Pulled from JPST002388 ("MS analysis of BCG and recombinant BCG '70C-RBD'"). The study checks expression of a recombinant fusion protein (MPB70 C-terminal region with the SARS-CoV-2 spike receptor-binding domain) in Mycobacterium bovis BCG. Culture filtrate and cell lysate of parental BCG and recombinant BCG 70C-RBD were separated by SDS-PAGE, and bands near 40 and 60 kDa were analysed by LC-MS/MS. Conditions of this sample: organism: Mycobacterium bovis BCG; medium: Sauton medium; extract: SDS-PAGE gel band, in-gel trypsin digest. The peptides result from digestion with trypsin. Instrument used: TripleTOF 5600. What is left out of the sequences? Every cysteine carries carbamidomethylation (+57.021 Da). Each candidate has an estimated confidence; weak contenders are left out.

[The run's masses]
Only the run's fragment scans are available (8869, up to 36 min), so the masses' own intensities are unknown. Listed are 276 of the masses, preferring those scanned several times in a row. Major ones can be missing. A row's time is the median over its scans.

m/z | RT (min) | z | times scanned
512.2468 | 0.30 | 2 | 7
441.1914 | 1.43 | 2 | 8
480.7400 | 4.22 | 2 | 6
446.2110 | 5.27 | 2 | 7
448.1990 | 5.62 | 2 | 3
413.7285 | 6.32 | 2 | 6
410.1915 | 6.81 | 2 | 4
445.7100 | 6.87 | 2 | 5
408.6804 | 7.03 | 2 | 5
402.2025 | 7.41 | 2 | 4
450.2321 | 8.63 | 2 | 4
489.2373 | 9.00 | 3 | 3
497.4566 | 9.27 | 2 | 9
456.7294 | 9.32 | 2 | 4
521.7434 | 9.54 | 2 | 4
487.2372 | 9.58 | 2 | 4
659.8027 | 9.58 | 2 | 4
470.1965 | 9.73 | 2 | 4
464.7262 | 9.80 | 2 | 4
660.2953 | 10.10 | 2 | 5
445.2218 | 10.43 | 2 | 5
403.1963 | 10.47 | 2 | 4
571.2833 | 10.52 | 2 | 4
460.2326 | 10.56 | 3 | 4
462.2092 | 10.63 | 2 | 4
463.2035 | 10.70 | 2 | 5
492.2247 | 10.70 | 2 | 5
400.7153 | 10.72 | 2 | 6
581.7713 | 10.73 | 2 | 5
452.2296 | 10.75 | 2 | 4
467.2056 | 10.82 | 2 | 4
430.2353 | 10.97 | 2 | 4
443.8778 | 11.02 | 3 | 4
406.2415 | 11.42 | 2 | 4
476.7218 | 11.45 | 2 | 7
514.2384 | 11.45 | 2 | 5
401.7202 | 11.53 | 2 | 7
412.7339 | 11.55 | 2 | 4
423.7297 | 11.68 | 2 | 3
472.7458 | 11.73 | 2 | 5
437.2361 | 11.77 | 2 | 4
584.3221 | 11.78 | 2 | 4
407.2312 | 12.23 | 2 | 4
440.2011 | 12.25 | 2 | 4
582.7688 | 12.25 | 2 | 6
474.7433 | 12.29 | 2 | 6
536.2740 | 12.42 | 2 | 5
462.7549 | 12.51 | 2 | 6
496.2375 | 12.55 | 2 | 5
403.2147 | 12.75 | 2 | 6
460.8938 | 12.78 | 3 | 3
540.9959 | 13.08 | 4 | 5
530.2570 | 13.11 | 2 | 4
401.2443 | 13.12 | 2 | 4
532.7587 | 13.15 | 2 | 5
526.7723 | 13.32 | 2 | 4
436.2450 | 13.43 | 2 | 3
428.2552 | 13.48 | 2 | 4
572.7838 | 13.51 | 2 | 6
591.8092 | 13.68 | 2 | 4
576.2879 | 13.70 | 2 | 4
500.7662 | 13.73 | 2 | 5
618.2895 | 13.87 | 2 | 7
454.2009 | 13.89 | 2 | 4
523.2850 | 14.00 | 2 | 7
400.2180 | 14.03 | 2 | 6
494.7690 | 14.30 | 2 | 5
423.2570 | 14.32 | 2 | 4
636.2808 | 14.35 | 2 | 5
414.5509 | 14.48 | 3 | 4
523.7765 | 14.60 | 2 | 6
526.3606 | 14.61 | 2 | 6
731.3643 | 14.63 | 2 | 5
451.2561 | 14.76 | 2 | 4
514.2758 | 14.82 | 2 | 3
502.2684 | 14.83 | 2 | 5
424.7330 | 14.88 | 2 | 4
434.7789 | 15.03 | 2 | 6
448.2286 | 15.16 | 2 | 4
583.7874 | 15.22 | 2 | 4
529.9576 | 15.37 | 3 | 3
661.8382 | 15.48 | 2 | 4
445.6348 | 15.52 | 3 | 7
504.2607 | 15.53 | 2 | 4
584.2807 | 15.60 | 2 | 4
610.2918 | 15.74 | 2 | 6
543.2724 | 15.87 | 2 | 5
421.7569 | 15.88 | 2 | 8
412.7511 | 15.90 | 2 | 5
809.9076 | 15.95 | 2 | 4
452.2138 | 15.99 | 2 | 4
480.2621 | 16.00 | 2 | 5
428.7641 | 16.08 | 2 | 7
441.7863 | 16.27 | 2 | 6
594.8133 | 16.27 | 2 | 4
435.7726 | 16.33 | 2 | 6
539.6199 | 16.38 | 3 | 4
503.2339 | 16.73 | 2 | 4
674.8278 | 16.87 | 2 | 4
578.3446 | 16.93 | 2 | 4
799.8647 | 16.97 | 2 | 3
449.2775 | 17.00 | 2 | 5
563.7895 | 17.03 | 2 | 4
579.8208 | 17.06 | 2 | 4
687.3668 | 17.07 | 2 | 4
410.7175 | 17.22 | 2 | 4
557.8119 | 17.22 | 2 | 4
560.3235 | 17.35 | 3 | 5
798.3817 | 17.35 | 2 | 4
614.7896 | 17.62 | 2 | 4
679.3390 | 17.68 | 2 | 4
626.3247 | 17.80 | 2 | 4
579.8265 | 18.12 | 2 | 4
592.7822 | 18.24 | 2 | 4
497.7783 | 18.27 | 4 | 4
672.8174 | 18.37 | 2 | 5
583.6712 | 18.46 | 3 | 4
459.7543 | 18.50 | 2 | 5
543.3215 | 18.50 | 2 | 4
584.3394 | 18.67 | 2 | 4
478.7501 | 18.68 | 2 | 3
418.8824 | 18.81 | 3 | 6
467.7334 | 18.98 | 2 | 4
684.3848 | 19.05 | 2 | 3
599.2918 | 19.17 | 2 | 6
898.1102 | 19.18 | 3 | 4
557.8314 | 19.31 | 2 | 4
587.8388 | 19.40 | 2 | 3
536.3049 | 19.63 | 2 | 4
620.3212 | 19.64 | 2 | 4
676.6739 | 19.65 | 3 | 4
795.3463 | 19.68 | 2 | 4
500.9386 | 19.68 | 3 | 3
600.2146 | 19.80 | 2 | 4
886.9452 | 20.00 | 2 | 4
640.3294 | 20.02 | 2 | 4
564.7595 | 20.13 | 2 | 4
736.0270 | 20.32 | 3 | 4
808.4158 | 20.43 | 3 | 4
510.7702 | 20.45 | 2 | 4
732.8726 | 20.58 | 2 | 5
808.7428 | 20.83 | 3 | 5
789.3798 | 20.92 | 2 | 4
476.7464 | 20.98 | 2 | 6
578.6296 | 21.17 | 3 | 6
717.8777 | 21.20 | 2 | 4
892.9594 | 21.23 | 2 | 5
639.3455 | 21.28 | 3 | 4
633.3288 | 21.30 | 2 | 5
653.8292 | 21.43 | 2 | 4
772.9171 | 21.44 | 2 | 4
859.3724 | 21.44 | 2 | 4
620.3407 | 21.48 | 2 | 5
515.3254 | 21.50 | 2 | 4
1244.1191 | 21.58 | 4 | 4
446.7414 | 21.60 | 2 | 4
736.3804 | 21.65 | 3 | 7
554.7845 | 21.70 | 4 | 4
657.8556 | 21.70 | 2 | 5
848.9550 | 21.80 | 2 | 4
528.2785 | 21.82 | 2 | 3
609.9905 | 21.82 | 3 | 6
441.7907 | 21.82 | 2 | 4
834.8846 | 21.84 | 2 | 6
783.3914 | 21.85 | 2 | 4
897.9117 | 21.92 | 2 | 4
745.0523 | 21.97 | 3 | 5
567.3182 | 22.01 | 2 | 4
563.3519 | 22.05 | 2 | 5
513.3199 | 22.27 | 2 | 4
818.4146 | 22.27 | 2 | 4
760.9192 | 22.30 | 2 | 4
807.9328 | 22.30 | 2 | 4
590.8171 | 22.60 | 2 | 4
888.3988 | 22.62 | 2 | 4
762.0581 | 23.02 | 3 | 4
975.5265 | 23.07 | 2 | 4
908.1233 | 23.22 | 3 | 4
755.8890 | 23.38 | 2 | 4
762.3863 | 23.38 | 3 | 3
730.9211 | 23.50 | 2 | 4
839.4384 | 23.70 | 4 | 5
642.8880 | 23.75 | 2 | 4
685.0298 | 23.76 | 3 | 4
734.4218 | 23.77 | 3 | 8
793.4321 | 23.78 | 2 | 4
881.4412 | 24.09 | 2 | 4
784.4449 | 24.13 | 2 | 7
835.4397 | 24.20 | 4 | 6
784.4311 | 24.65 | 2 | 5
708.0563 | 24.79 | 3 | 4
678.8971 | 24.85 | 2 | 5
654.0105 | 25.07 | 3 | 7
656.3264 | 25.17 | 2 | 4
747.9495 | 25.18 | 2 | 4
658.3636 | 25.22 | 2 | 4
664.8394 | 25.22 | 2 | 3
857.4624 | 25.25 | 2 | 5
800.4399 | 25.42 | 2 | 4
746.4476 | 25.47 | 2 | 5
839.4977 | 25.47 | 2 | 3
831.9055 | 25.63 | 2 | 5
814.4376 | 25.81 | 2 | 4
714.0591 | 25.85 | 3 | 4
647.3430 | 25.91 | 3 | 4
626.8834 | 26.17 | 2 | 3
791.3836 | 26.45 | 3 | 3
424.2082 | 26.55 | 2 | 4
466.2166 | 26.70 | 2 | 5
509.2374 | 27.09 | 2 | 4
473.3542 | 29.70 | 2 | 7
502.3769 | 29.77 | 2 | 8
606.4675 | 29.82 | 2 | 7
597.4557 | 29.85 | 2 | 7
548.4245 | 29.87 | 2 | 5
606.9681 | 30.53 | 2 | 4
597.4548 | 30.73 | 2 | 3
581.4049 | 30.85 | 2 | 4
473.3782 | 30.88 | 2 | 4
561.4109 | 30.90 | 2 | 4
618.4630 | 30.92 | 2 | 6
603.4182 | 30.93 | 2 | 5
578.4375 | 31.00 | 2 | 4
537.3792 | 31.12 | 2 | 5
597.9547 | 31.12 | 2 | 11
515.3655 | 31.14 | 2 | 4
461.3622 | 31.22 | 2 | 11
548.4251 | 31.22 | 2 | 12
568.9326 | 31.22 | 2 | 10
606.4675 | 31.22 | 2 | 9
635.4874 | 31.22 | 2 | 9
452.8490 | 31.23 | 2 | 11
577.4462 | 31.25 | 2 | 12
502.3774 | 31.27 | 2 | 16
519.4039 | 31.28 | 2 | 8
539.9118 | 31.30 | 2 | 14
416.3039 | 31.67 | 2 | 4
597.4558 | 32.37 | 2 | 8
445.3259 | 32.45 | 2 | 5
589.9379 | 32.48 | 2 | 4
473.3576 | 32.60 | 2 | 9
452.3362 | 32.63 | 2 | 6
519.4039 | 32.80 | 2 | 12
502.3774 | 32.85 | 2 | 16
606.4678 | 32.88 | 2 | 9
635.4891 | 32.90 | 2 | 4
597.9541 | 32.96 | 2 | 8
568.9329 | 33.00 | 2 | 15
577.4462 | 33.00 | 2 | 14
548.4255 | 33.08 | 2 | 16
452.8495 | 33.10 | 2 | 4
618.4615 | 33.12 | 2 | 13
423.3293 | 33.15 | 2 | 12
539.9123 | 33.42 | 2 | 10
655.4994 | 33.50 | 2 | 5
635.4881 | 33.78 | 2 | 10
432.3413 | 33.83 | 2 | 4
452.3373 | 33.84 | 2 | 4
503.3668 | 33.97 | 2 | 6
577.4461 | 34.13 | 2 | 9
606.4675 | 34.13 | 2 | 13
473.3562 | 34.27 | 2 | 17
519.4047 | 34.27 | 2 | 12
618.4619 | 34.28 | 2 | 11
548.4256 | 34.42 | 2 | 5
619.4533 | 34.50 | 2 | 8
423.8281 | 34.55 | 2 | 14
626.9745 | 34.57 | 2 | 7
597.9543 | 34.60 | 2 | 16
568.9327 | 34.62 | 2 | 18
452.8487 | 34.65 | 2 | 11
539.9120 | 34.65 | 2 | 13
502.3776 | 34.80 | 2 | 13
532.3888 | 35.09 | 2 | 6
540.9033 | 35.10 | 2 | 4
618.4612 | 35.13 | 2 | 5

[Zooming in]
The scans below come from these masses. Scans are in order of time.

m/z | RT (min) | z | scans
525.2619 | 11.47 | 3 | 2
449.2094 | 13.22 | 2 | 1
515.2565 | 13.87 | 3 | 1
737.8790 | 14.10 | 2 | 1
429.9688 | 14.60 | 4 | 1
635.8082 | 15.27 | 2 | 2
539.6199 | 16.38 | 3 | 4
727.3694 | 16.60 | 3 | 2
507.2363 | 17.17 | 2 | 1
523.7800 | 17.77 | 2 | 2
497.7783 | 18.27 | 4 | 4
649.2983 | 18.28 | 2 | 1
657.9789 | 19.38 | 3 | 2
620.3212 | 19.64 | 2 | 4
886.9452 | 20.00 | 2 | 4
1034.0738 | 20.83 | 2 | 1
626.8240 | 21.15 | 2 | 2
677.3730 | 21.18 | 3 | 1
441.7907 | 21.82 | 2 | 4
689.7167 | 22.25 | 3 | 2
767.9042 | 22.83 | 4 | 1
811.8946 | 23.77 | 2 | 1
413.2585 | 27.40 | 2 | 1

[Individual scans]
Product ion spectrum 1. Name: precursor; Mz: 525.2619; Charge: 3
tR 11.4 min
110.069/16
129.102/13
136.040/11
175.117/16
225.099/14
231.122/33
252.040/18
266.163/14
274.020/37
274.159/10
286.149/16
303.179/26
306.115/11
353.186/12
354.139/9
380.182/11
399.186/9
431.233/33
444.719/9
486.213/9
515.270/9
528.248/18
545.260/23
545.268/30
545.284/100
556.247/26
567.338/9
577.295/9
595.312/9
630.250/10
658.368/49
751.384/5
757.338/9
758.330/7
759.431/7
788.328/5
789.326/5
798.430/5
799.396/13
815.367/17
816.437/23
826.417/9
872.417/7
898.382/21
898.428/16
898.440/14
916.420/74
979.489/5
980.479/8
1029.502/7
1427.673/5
Peptide call: KHSEIM(diox)GTINQQR (highly likely)
Fragment assignments:
175.117 → y1
303.179 → y2
431.233 → y3
545.284 → y4
658.368 → y5
816.437 → y7
266.163 → b2
595.312 → b5
815.367 → b7
916.420 → b8
1029.502 → b9
286.149 → y2-17
528.248 → y4-17
798.430 → y7-18
799.396 → y7-17
1427.673 → y12-18
399.186 → b7-18^2
225.099 → internal-HS
354.139 → internal-HSE
110.069 → imm H

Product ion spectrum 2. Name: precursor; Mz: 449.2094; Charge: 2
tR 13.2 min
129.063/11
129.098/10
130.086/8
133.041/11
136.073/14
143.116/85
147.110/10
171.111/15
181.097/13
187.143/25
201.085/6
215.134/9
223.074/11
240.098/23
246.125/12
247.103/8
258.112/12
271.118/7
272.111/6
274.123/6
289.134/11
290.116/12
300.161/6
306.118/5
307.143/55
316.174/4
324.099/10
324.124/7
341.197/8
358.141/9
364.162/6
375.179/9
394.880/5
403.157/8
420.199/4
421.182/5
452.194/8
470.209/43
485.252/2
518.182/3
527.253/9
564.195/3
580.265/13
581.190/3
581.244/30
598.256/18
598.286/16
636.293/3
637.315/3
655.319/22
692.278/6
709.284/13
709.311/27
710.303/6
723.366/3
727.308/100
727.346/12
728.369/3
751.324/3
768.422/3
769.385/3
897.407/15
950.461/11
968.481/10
Peptide call: GIEQYCK (highly likely)
Fragment assignments:
147.110 → y1
307.143 → y2
470.209 → y3
598.256 → y4
727.308 → y5
364.162 → y5^2
171.111 → b2
300.161 → b3
130.086 → y1-17
289.134 → y2-18
290.116 → y2-17
452.194 → y3-18
581.244 → y4-17
709.311 → y5-18
143.116 → a2
897.407 → prec
324.099 → internal-YC
133.041 → imm C(cam)
136.073 → imm Y

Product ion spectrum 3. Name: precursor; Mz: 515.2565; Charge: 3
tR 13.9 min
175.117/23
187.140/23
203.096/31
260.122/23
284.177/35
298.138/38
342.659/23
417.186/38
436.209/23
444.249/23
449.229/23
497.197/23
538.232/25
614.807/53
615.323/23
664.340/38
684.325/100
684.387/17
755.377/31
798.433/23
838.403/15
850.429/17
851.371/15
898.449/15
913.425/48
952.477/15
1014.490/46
Peptide call: DTVTLTGTAPSSEHK (almost certain)
Fragment assignments:
284.177 → y2
684.325 → y6
755.377 → y7
913.425 → y9
1014.490 → y10
614.807 → y12^2
664.340 → y13^2
838.403 → y8-18
298.138 → b3-18
260.122 → internal-TGT

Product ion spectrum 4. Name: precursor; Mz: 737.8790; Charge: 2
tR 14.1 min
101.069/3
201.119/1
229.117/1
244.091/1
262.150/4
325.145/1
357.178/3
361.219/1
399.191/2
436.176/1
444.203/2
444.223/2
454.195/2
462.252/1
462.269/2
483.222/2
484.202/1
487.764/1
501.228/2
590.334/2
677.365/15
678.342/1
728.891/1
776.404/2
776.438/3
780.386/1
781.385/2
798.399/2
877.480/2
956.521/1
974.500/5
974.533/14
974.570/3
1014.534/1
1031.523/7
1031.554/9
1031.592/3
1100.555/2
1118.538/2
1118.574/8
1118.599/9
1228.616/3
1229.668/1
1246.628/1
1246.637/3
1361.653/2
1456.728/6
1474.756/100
Peptide call: LDQSGPTVSQTVSR (almost certain)
Fragment assignments:
262.150 → y2
361.219 → y3
462.269 → y4
590.334 → y5
677.365 → y6
776.438 → y7
877.480 → y8
974.533 → y9
487.764 → y9^2
1031.554 → y10
1118.574 → y11
1246.637 → y12
1361.653 → y13
229.117 → b2
357.178 → b3
444.203 → b4
501.228 → b5
798.399 → b8
956.521 → y9-18
1014.534 → y10-17
1100.555 → y11-18
1228.616 → y12-18
483.222 → b5-18
484.202 → b5-17
780.386 → b8-18
781.385 → b8-17
1474.756 → prec

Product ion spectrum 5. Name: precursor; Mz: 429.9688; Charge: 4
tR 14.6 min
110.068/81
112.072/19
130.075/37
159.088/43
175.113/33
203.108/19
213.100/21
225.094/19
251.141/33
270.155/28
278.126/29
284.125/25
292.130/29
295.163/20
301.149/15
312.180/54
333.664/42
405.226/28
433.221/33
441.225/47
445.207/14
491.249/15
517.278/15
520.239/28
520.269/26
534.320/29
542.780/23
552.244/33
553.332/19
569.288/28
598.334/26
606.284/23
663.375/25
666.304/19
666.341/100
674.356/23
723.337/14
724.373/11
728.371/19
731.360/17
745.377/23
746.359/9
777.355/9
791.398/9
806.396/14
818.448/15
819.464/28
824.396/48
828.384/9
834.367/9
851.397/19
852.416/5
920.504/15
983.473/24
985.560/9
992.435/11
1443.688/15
Peptide call: VQALHSAWGTPQEHR (highly likely)
Fragment assignments:
312.180 → y2
441.225 → y3
569.288 → y4
666.341 → y5
333.664 → y5^2
824.396 → y7
745.377 → y13^2
806.396 → y7-18
517.278 → b10-18^2

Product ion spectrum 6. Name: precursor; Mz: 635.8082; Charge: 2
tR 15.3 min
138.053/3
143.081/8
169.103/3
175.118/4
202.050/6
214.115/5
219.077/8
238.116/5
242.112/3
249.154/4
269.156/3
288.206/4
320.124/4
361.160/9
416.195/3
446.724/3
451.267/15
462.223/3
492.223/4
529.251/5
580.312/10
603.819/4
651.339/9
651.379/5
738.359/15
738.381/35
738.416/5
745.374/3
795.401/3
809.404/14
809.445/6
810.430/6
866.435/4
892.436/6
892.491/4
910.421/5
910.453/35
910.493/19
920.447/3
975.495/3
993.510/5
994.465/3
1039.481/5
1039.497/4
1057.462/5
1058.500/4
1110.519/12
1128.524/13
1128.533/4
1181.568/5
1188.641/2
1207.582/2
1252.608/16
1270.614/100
Peptide call: AAAM(ox)TASAEYLR (almost certain)
Fragment assignments:
175.118 → y1
288.206 → y2
451.267 → y3
580.312 → y4
651.339 → y5
738.381 → y6
809.404 → y7
910.453 → y8
529.251 → y9^2
1128.533 → y10
143.081 → b2
214.115 → b3
361.160 → b4
892.436 → y8-18
446.724 → y8-18^2
1039.481 → y9-18
1110.519 → y10-18
1181.568 → y11-18
1270.614 → prec

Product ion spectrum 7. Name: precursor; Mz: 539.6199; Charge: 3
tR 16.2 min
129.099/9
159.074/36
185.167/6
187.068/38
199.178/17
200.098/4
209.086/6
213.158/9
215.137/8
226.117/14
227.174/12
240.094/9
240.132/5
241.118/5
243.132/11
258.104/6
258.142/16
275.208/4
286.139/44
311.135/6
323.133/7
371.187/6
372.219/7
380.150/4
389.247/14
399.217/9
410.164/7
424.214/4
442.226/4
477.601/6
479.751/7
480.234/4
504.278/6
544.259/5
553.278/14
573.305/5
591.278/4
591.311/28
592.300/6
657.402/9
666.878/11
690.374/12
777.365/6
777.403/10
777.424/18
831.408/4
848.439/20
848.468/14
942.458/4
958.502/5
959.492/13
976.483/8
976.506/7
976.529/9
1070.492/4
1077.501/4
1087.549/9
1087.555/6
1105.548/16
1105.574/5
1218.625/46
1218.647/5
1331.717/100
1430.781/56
Peptide call: DAVLLEQASVSDNKK (almost certain)
Fragment assignments:
275.208 → y2
389.247 → y3
504.278 → y4
591.311 → y5
690.374 → y6
777.403 → y7
848.439 → y8
976.506 → y9
1105.548 → y10
553.278 → y10^2
1218.625 → y11
1331.717 → y12
1430.781 → y13
477.601 → y13^3
187.068 → b2
286.139 → b3
399.217 → b4
372.219 → y3-17
573.305 → y5-18
831.408 → y8-17
958.502 → y9-18
959.492 → y9-17
479.751 → y9-18^2
480.234 → y9-17^2
1087.549 → y10-18
159.074 → a2
258.142 → a3
199.178 → internal-LL-28
213.158 → internal-VL
215.137 → internal-LE-28
227.174 → internal-LL
243.132 → internal-LE
442.226 → internal-LEQA

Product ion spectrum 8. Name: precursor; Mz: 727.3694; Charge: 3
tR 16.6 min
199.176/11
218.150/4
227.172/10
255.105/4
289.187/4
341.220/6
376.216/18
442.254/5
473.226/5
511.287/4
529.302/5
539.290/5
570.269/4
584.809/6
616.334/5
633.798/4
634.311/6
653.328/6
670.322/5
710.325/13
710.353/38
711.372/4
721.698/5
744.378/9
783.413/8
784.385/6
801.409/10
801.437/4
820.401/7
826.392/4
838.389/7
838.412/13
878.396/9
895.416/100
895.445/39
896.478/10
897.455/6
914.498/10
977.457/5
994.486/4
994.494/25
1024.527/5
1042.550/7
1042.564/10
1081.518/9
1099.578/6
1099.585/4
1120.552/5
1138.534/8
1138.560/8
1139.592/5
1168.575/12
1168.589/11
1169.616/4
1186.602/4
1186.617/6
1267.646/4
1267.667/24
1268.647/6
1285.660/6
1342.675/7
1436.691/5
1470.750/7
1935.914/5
Peptide call: IINTSSGAGLQGSVGQGNYSAAK (almost certain)
Fragment assignments:
218.150 → y2
289.187 → y3
376.216 → y4
539.290 → y5
653.328 → y6
710.353 → y7
838.412 → y8
895.416 → y9
994.494 → y10
1081.518 → y11
1138.560 → y12
633.798 → y13^2
1436.691 → y15
826.392 → y18^2
977.457 → y21^2
227.172 → b2
341.220 → b3
529.302 → b5
616.334 → b6
744.378 → b8
801.409 → b9
914.498 → b10
1042.550 → b11
1099.578 → b12
1186.602 → b13
1285.660 → b14
1342.675 → b15
1470.750 → b16
820.401 → y8-18
878.396 → y9-17
1120.552 → y12-18
1935.914 → y21-18
511.287 → b5-18
783.413 → b9-18
784.385 → b9-17
896.478 → b10-18
897.455 → b10-17
1024.527 → b11-18
1168.589 → b13-18
1267.667 → b14-18
1268.647 → b14-17
721.698 → prec-17^3

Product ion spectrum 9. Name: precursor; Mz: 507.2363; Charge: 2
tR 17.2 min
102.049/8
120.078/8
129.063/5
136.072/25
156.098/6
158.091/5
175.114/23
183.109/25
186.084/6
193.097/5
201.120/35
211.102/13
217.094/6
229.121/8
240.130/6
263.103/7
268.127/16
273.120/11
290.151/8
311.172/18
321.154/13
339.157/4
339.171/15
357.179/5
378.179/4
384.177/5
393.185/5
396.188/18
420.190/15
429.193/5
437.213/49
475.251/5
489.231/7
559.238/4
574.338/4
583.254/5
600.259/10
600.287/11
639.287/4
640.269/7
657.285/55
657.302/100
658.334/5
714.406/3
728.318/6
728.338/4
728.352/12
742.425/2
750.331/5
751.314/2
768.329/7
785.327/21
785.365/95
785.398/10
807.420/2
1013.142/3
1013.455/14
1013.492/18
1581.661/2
Peptide call: EVGAGYFDR (almost certain)
Fragment assignments:
290.151 → y2
437.213 → y3
600.287 → y4
657.302 → y5
728.338 → y6
785.365 → y7
393.185 → y7^2
229.121 → b2
357.179 → b4
158.091 → y1-17
273.120 → y2-17
420.190 → y3-17
583.254 → y4-17
639.287 → y5-18
640.269 → y5-17
768.329 → y7-17
384.177 → y7-18^2
268.127 → b3-18
339.171 → b4-18
396.188 → b5-18
201.120 → a2
263.103 → internal-FD
120.078 → imm F

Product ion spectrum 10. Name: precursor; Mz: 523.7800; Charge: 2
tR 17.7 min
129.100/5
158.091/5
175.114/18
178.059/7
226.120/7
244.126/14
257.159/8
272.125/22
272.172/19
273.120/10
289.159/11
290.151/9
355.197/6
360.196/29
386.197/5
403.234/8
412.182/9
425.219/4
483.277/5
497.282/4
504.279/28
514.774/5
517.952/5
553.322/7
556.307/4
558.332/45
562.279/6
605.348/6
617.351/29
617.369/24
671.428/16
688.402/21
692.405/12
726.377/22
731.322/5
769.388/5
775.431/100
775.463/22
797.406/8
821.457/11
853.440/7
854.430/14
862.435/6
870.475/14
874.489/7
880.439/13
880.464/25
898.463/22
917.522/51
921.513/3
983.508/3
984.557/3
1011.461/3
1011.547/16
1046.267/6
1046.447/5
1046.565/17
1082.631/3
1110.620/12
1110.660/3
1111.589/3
Peptide call: DGVSAITLDR (highly likely)
Fragment assignments:
290.151 → y2
403.234 → y3
504.279 → y4
617.369 → y5
688.402 → y6
775.431 → y7
874.489 → y8
272.125 → b3
158.091 → y1-17
273.120 → y2-17
386.197 → y3-17
412.182 → b5-18
854.430 → b9-18
244.126 → a3
514.774 → prec-18^2

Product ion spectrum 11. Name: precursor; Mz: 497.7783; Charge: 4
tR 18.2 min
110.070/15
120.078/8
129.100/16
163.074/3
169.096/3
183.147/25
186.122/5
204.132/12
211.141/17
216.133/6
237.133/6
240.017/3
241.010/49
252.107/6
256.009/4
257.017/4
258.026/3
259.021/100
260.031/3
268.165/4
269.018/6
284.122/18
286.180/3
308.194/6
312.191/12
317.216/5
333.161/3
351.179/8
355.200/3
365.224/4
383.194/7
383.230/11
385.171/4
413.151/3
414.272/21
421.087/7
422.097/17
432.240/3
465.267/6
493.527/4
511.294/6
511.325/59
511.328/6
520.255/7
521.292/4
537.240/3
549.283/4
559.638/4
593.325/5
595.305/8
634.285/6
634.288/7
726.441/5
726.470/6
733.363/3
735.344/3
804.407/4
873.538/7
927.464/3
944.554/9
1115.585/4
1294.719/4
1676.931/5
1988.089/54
Peptide call: PLTPADVHNVAFSKPPIGK (almost certain)
Fragment assignments:
204.132 → y2
317.216 → y3
414.272 → y4
511.325 → y5
726.441 → y7
944.554 → y9
1294.719 → y12
432.240 → y12^3
465.267 → y13^3
1676.931 → y16
559.638 → y16^3
593.325 → y17^3
211.141 → b2
312.191 → b3
595.305 → b6
1115.585 → b11
186.122 → y2-18
927.464 → b9-18
549.283 → b11-18^2
183.147 → a2
493.527 → prec-17^4
1988.089 → prec
268.165 → internal-PIG
284.122 → internal-PAD
308.194 → internal-PPI
383.194 → internal-PADV
385.171 → internal-TPAD
634.288 → internal-PADVHN
110.070 → imm H
120.078 → imm F

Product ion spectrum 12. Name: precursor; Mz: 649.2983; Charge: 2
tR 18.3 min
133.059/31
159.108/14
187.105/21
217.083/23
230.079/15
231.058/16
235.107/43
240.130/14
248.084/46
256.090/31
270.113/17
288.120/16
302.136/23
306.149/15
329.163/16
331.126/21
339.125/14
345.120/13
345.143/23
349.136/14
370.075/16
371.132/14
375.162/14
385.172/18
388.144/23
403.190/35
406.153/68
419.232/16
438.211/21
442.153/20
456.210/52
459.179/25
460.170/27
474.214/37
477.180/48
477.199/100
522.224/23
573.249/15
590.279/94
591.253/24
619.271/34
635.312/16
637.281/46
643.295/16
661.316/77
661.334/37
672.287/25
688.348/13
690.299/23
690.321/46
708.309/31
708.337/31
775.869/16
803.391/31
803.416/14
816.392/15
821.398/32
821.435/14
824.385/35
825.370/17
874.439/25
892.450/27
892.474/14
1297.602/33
Peptide call: SVDTAYALAGTDN (almost certain)
Fragment assignments:
133.059 → y1
248.084 → y2
349.136 → y3
406.153 → y4
477.199 → y5
590.279 → y6
661.316 → y7
824.385 → y8
187.105 → b2
302.136 → b3
403.190 → b4
474.214 → b5
637.281 → b6
708.309 → b7
821.398 → b8
892.450 → b9
230.079 → y2-18
231.058 → y2-17
331.126 → y3-18
388.144 → y4-18
459.179 → y5-18
460.170 → y5-17
573.249 → y6-17
643.295 → y7-18
385.172 → b4-18
456.210 → b5-18
619.271 → b6-18
690.299 → b7-18
803.391 → b8-18
874.439 → b9-18
217.083 → internal-DT
235.107 → internal-AY
288.120 → internal-DTA
419.232 → internal-AYAL

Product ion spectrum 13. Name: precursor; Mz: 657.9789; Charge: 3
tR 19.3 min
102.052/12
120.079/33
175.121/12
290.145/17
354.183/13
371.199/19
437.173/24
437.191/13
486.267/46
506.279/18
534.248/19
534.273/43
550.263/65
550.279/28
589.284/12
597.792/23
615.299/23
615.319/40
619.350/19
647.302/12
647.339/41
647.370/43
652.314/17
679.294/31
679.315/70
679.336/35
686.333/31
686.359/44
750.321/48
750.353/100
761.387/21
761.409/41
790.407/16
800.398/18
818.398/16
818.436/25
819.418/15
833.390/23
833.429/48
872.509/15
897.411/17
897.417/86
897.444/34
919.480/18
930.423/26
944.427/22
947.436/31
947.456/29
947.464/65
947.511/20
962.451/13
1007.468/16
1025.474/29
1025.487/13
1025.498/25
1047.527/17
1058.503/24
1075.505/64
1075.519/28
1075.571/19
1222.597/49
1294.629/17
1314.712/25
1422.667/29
Peptide call: VRDYINGEQFAELM(ox)DR (almost certain)
Fragment assignments:
175.121 → y1
290.145 → y2
437.173 → y3
550.263 → y4
679.315 → y5
750.353 → y6
897.411 → y7
1025.474 → y8
371.199 → b3
534.273 → b4
647.339 → b5
761.387 → b6
947.456 → b8
1075.519 → b9
1222.597 → b10
1422.667 → b12
486.267 → y4-64
1007.468 → y8-18
120.079 → b2-17^2
354.183 → b3-17
800.398 → b7-18
930.423 → b8-17
1058.503 → b9-17
833.390 → b14-17^2
1047.527 → a9
652.314 → prec-17^3

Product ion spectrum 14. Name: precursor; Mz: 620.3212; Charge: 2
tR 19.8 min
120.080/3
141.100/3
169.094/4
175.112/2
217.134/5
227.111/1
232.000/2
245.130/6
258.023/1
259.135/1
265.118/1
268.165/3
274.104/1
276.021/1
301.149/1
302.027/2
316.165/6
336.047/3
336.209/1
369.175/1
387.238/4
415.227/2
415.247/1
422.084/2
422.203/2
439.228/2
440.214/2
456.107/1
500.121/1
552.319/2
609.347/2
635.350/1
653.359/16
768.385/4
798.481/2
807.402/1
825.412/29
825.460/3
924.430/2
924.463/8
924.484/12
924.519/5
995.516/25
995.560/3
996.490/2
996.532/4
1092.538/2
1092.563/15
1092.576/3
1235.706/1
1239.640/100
Peptide call: FPAVGDTLYTR (almost certain)
Fragment assignments:
439.228 → y3
552.319 → y4
653.359 → y5
768.385 → y6
825.412 → y7
924.484 → y8
995.516 → y9
1092.563 → y10
245.130 → b2
316.165 → b3
415.227 → b4
259.135 → y2-17
422.203 → y3-17
635.350 → y5-18
807.402 → y7-18
217.134 → a2
387.238 → a4
1239.640 → prec
265.118 → internal-YT
268.165 → internal-PAV
274.104 → internal-GDT
440.214 → internal-PAVGD
120.080 → imm F

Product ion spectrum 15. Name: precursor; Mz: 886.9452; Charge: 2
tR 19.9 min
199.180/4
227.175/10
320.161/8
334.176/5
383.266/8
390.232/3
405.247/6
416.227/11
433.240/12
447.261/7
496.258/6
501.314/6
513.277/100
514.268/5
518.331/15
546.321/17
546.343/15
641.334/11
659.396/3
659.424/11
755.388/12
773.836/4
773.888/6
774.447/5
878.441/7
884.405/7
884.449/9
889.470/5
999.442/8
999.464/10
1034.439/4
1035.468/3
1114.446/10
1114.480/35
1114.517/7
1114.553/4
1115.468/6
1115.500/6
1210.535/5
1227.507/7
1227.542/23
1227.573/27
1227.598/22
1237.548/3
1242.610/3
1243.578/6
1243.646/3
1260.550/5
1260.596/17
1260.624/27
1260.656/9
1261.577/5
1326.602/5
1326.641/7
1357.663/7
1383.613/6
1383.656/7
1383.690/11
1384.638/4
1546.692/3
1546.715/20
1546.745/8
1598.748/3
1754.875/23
Peptide call: LLYGVIDDENQPPGSR (almost certain)
Fragment assignments:
416.227 → y4
513.277 → y5
641.334 → y6
755.388 → y7
884.405 → y8
999.442 → y9
1114.480 → y10
1227.573 → y11
1326.641 → y12
1383.656 → y13
1546.715 → y14
227.175 → b2
390.232 → b3
447.261 → b4
546.321 → b5
659.424 → b6
774.447 → b7
889.470 → b8
1260.624 → b11
1357.663 → b12
1598.748 → b15
496.258 → y5-17
1210.535 → y11-17
1114.553 → b10-18
1242.610 → b11-18
1243.578 → b11-17
199.180 → a2
518.331 → a5
878.441 → prec-17^2
320.161 → internal-YGV
334.176 → internal-LYG

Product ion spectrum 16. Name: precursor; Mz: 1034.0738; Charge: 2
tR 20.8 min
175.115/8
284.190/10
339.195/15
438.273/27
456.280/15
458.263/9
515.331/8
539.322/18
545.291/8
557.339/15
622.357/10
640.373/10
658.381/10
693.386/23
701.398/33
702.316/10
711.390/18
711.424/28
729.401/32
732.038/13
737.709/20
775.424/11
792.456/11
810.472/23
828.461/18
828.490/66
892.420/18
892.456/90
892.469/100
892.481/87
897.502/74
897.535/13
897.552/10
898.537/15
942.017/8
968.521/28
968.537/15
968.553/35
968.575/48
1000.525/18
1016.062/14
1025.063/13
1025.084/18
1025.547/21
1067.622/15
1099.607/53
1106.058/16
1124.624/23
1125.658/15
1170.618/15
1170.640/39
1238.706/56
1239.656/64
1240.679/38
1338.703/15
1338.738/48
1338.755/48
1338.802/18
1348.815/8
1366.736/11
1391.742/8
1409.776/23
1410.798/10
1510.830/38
Peptide call: ALVTATTAVDGVAPVGEQVLR (almost certain)
Fragment assignments:
175.115 → y1
515.331 → y4
701.398 → y6
897.502 → y8
968.553 → y9
1067.622 → y10
1124.624 → y11
1239.656 → y12
1338.738 → y13
1409.776 → y14
1510.830 → y15
892.481 → y18^2
942.017 → y19^2
456.280 → b5
557.339 → b6
658.381 → b7
729.401 → b8
828.490 → b9
1000.525 → b11
1099.607 → b12
1170.640 → b13
1366.736 → b15
1391.742 → y14-18
438.273 → b5-18
539.322 → b6-18
640.373 → b7-18
711.390 → b8-18
810.472 → b9-18
1025.063 → prec-18^2
1025.547 → prec-17^2

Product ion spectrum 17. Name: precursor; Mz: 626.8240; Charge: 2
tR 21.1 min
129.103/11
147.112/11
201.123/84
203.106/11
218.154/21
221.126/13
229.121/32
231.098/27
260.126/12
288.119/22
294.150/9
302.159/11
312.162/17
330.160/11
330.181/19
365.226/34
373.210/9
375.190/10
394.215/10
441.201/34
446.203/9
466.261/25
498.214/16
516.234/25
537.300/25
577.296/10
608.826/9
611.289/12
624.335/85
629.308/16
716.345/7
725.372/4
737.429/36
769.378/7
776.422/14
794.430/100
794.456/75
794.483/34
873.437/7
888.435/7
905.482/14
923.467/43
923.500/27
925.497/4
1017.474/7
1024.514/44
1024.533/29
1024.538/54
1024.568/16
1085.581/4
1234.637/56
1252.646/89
Peptide call: DLTEGISATFAK (almost certain)
Fragment assignments:
147.112 → y1
218.154 → y2
365.226 → y3
466.261 → y4
537.300 → y5
624.335 → y6
737.429 → y7
794.430 → y8
923.500 → y9
1024.533 → y10
229.121 → b2
330.160 → b3
516.234 → b5
629.308 → b6
716.345 → b7
888.435 → b9
129.103 → y1-18
776.422 → y8-18
905.482 → y9-18
441.201 → b4-18
498.214 → b5-18
769.378 → b8-18
1017.474 → b10-18
201.123 → a2
1252.646 → prec
231.098 → internal-TE
260.126 → internal-SAT
288.119 → internal-TEG
373.210 → internal-ISAT

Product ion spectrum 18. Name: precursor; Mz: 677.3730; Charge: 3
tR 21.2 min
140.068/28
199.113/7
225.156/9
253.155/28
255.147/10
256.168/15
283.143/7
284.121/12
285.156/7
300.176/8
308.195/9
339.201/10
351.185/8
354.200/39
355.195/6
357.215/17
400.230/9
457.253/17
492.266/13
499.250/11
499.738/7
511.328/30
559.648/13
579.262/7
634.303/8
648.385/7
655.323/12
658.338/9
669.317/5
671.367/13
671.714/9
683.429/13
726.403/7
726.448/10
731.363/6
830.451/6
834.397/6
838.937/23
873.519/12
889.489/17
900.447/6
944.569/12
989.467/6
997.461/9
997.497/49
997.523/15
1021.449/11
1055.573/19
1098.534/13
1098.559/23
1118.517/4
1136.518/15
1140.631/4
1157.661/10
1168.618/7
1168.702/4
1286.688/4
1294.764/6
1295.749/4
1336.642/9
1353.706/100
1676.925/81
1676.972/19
Relative to scan 11, the neutral mass is about 42.01 Da heavier. The peaks in common include that scan's y5, y7, y9 and y16. Moved by the same mass: scan 11's b2 to 253.155, b3 to 354.200.
Peptide call: (ac)-PLTPADVHNVAFSKPPIGK (highly likely)
Fragment assignments:
511.328 → y5
256.168 → y5^2
726.448 → y7
873.519 → y8
944.569 → y9
1157.661 → y11
1676.925 → y16
889.489 → y17^2
140.068 → b1
253.155 → b2
354.200 → b3
1140.631 → y11-17
830.451 → y16-17^2
225.156 → a2
671.367 → prec-18^3
285.156 → internal-NVA

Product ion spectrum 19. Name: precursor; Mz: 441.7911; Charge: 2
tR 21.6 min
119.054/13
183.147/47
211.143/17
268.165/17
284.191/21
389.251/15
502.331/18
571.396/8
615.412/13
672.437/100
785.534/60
Peptide call: PLGLLLTR (almost certain)
Fragment assignments:
389.251 → y3
502.331 → y4
615.412 → y5
672.437 → y6
785.534 → y7
211.143 → b2
268.165 → b3
183.147 → a2

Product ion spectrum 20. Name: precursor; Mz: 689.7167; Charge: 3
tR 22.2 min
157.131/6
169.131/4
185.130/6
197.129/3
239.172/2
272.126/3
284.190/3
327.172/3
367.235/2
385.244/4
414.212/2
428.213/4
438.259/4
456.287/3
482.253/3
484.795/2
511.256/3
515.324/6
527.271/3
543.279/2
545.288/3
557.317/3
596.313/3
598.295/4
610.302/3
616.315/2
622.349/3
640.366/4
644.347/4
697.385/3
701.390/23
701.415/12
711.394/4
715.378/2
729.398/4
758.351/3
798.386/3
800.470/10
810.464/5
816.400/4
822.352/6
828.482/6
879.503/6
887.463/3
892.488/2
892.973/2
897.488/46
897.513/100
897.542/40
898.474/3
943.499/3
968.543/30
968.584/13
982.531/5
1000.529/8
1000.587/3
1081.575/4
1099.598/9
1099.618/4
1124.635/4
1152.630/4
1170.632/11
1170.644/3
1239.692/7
Same neutral mass as scan 16, at another charge. Recurring here: scan 16's b12, b13, y4, y6, y8, y9, y11 and y18^2.
Peptide call: ALVTATTAVDGVAPVGEQVLR (almost certain)
Fragment assignments:
515.324 → y4
701.390 → y6
800.470 → y7
897.513 → y8
968.543 → y9
1124.635 → y11
1239.692 → y12
892.488 → y18^2
185.130 → b2
385.244 → b4
456.287 → b5
828.482 → b9
943.499 → b10
1000.529 → b11
1099.598 → b12
1170.632 → b13
879.503 → y8-18
367.235 → b4-18
640.366 → b7-18
711.394 → b8-18
810.464 → b9-18
982.531 → b11-18
1081.575 → b12-18
1152.630 → b13-18
157.131 → a2
197.129 → internal-PV

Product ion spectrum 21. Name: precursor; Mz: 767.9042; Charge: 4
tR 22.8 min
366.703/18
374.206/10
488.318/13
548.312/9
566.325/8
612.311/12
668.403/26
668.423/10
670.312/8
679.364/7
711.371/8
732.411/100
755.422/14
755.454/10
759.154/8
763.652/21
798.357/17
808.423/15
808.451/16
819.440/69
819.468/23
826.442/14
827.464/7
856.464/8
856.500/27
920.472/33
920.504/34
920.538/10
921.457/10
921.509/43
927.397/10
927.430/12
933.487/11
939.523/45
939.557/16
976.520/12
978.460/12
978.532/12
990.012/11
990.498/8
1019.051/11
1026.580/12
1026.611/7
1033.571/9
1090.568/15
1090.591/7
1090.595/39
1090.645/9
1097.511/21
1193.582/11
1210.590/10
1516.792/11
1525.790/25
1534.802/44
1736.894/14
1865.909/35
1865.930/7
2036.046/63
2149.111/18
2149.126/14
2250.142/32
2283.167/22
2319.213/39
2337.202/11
Peptide call: M(ox)LLHTITIPDKEEAQELGLTSPM(ox)SLLR (highly likely)
Fragment assignments:
488.318 → y4
732.411 → y6
366.703 → y6^2
819.440 → y7
920.472 → y8
1033.571 → y9
1090.591 → y10
374.206 → b3
612.311 → b5
826.442 → b7
939.523 → b8
1736.894 → b15
1865.930 → b16
933.487 → b16^2
990.012 → b17^2
2036.046 → b18
679.364 → b18^3
2149.126 → b19
2250.142 → b20
2337.202 → b21
808.451 → b7-18
921.509 → b8-18
2319.213 → b21-18
763.652 → prec-17^4
1534.802 → prec^2

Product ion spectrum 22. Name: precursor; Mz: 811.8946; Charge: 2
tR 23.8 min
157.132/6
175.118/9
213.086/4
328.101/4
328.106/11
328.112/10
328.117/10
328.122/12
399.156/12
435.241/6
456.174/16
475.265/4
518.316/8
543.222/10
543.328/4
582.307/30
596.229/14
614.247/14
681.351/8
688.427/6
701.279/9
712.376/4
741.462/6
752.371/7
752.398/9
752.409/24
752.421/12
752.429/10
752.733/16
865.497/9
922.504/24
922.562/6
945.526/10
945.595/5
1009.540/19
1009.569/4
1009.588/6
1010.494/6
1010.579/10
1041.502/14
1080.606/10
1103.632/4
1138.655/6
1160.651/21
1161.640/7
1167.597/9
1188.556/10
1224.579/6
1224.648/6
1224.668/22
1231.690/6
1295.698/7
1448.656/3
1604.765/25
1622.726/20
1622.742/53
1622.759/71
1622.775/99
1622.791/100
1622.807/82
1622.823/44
Peptide call: DPDAGSASGLAVFLM(ox)R (almost certain)
Fragment assignments:
175.118 → y1
435.241 → y3
582.307 → y4
752.409 → y6
865.497 → y7
922.504 → y8
1009.540 → y9
1080.606 → y10
1167.597 → y11
1224.648 → y12
1295.698 → y13
213.086 → b2
328.112 → b3
399.156 → b4
456.174 → b5
614.247 → b7
701.279 → b8
1041.502 → b12
1188.556 → b13
1448.656 → b15
1160.651 → y12-64
596.229 → b7-18
1622.791 → prec

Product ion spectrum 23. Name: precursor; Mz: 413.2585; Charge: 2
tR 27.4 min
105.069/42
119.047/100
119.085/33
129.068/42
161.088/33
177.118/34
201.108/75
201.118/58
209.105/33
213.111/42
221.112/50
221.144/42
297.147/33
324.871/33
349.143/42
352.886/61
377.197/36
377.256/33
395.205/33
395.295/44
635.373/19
Peptide call: unassigned

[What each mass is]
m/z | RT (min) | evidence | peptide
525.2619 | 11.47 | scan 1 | KHSEIM(diox)GTINQQR
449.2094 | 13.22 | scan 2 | GIEQYCK
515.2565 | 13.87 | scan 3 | DTVTLTGTAPSSEHK
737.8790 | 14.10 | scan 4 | LDQSGPTVSQTVSR
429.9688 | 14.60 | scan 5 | VQALHSAWGTPQEHR
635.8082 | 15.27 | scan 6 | AAAM(ox)TASAEYLR
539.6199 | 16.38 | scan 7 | DAVLLEQASVSDNKK
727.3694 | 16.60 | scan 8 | IINTSSGAGLQGSVGQGNYSAAK
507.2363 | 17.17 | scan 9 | EVGAGYFDR
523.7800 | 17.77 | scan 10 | DGVSAITLDR
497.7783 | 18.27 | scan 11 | PLTPADVHNVAFSKPPIGK
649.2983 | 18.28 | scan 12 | SVDTAYALAGTDN
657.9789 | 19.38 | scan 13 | VRDYINGEQFAELM(ox)DR
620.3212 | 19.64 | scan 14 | FPAVGDTLYTR
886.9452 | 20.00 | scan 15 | LLYGVIDDENQPPGSR
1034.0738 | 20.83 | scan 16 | ALVTATTAVDGVAPVGEQVLR
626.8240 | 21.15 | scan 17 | DLTEGISATFAK
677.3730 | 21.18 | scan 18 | (ac)-PLTPADVHNVAFSKPPIGK
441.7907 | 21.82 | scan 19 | PLGLLLTR
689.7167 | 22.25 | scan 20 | ALVTATTAVDGVAPVGEQVLR
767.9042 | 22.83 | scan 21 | M(ox)LLHTITIPDKEEAQELGLTSPM(ox)SLLR
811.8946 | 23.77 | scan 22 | DPDAGSASGLAVFLM(ox)R
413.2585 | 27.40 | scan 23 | unlabelled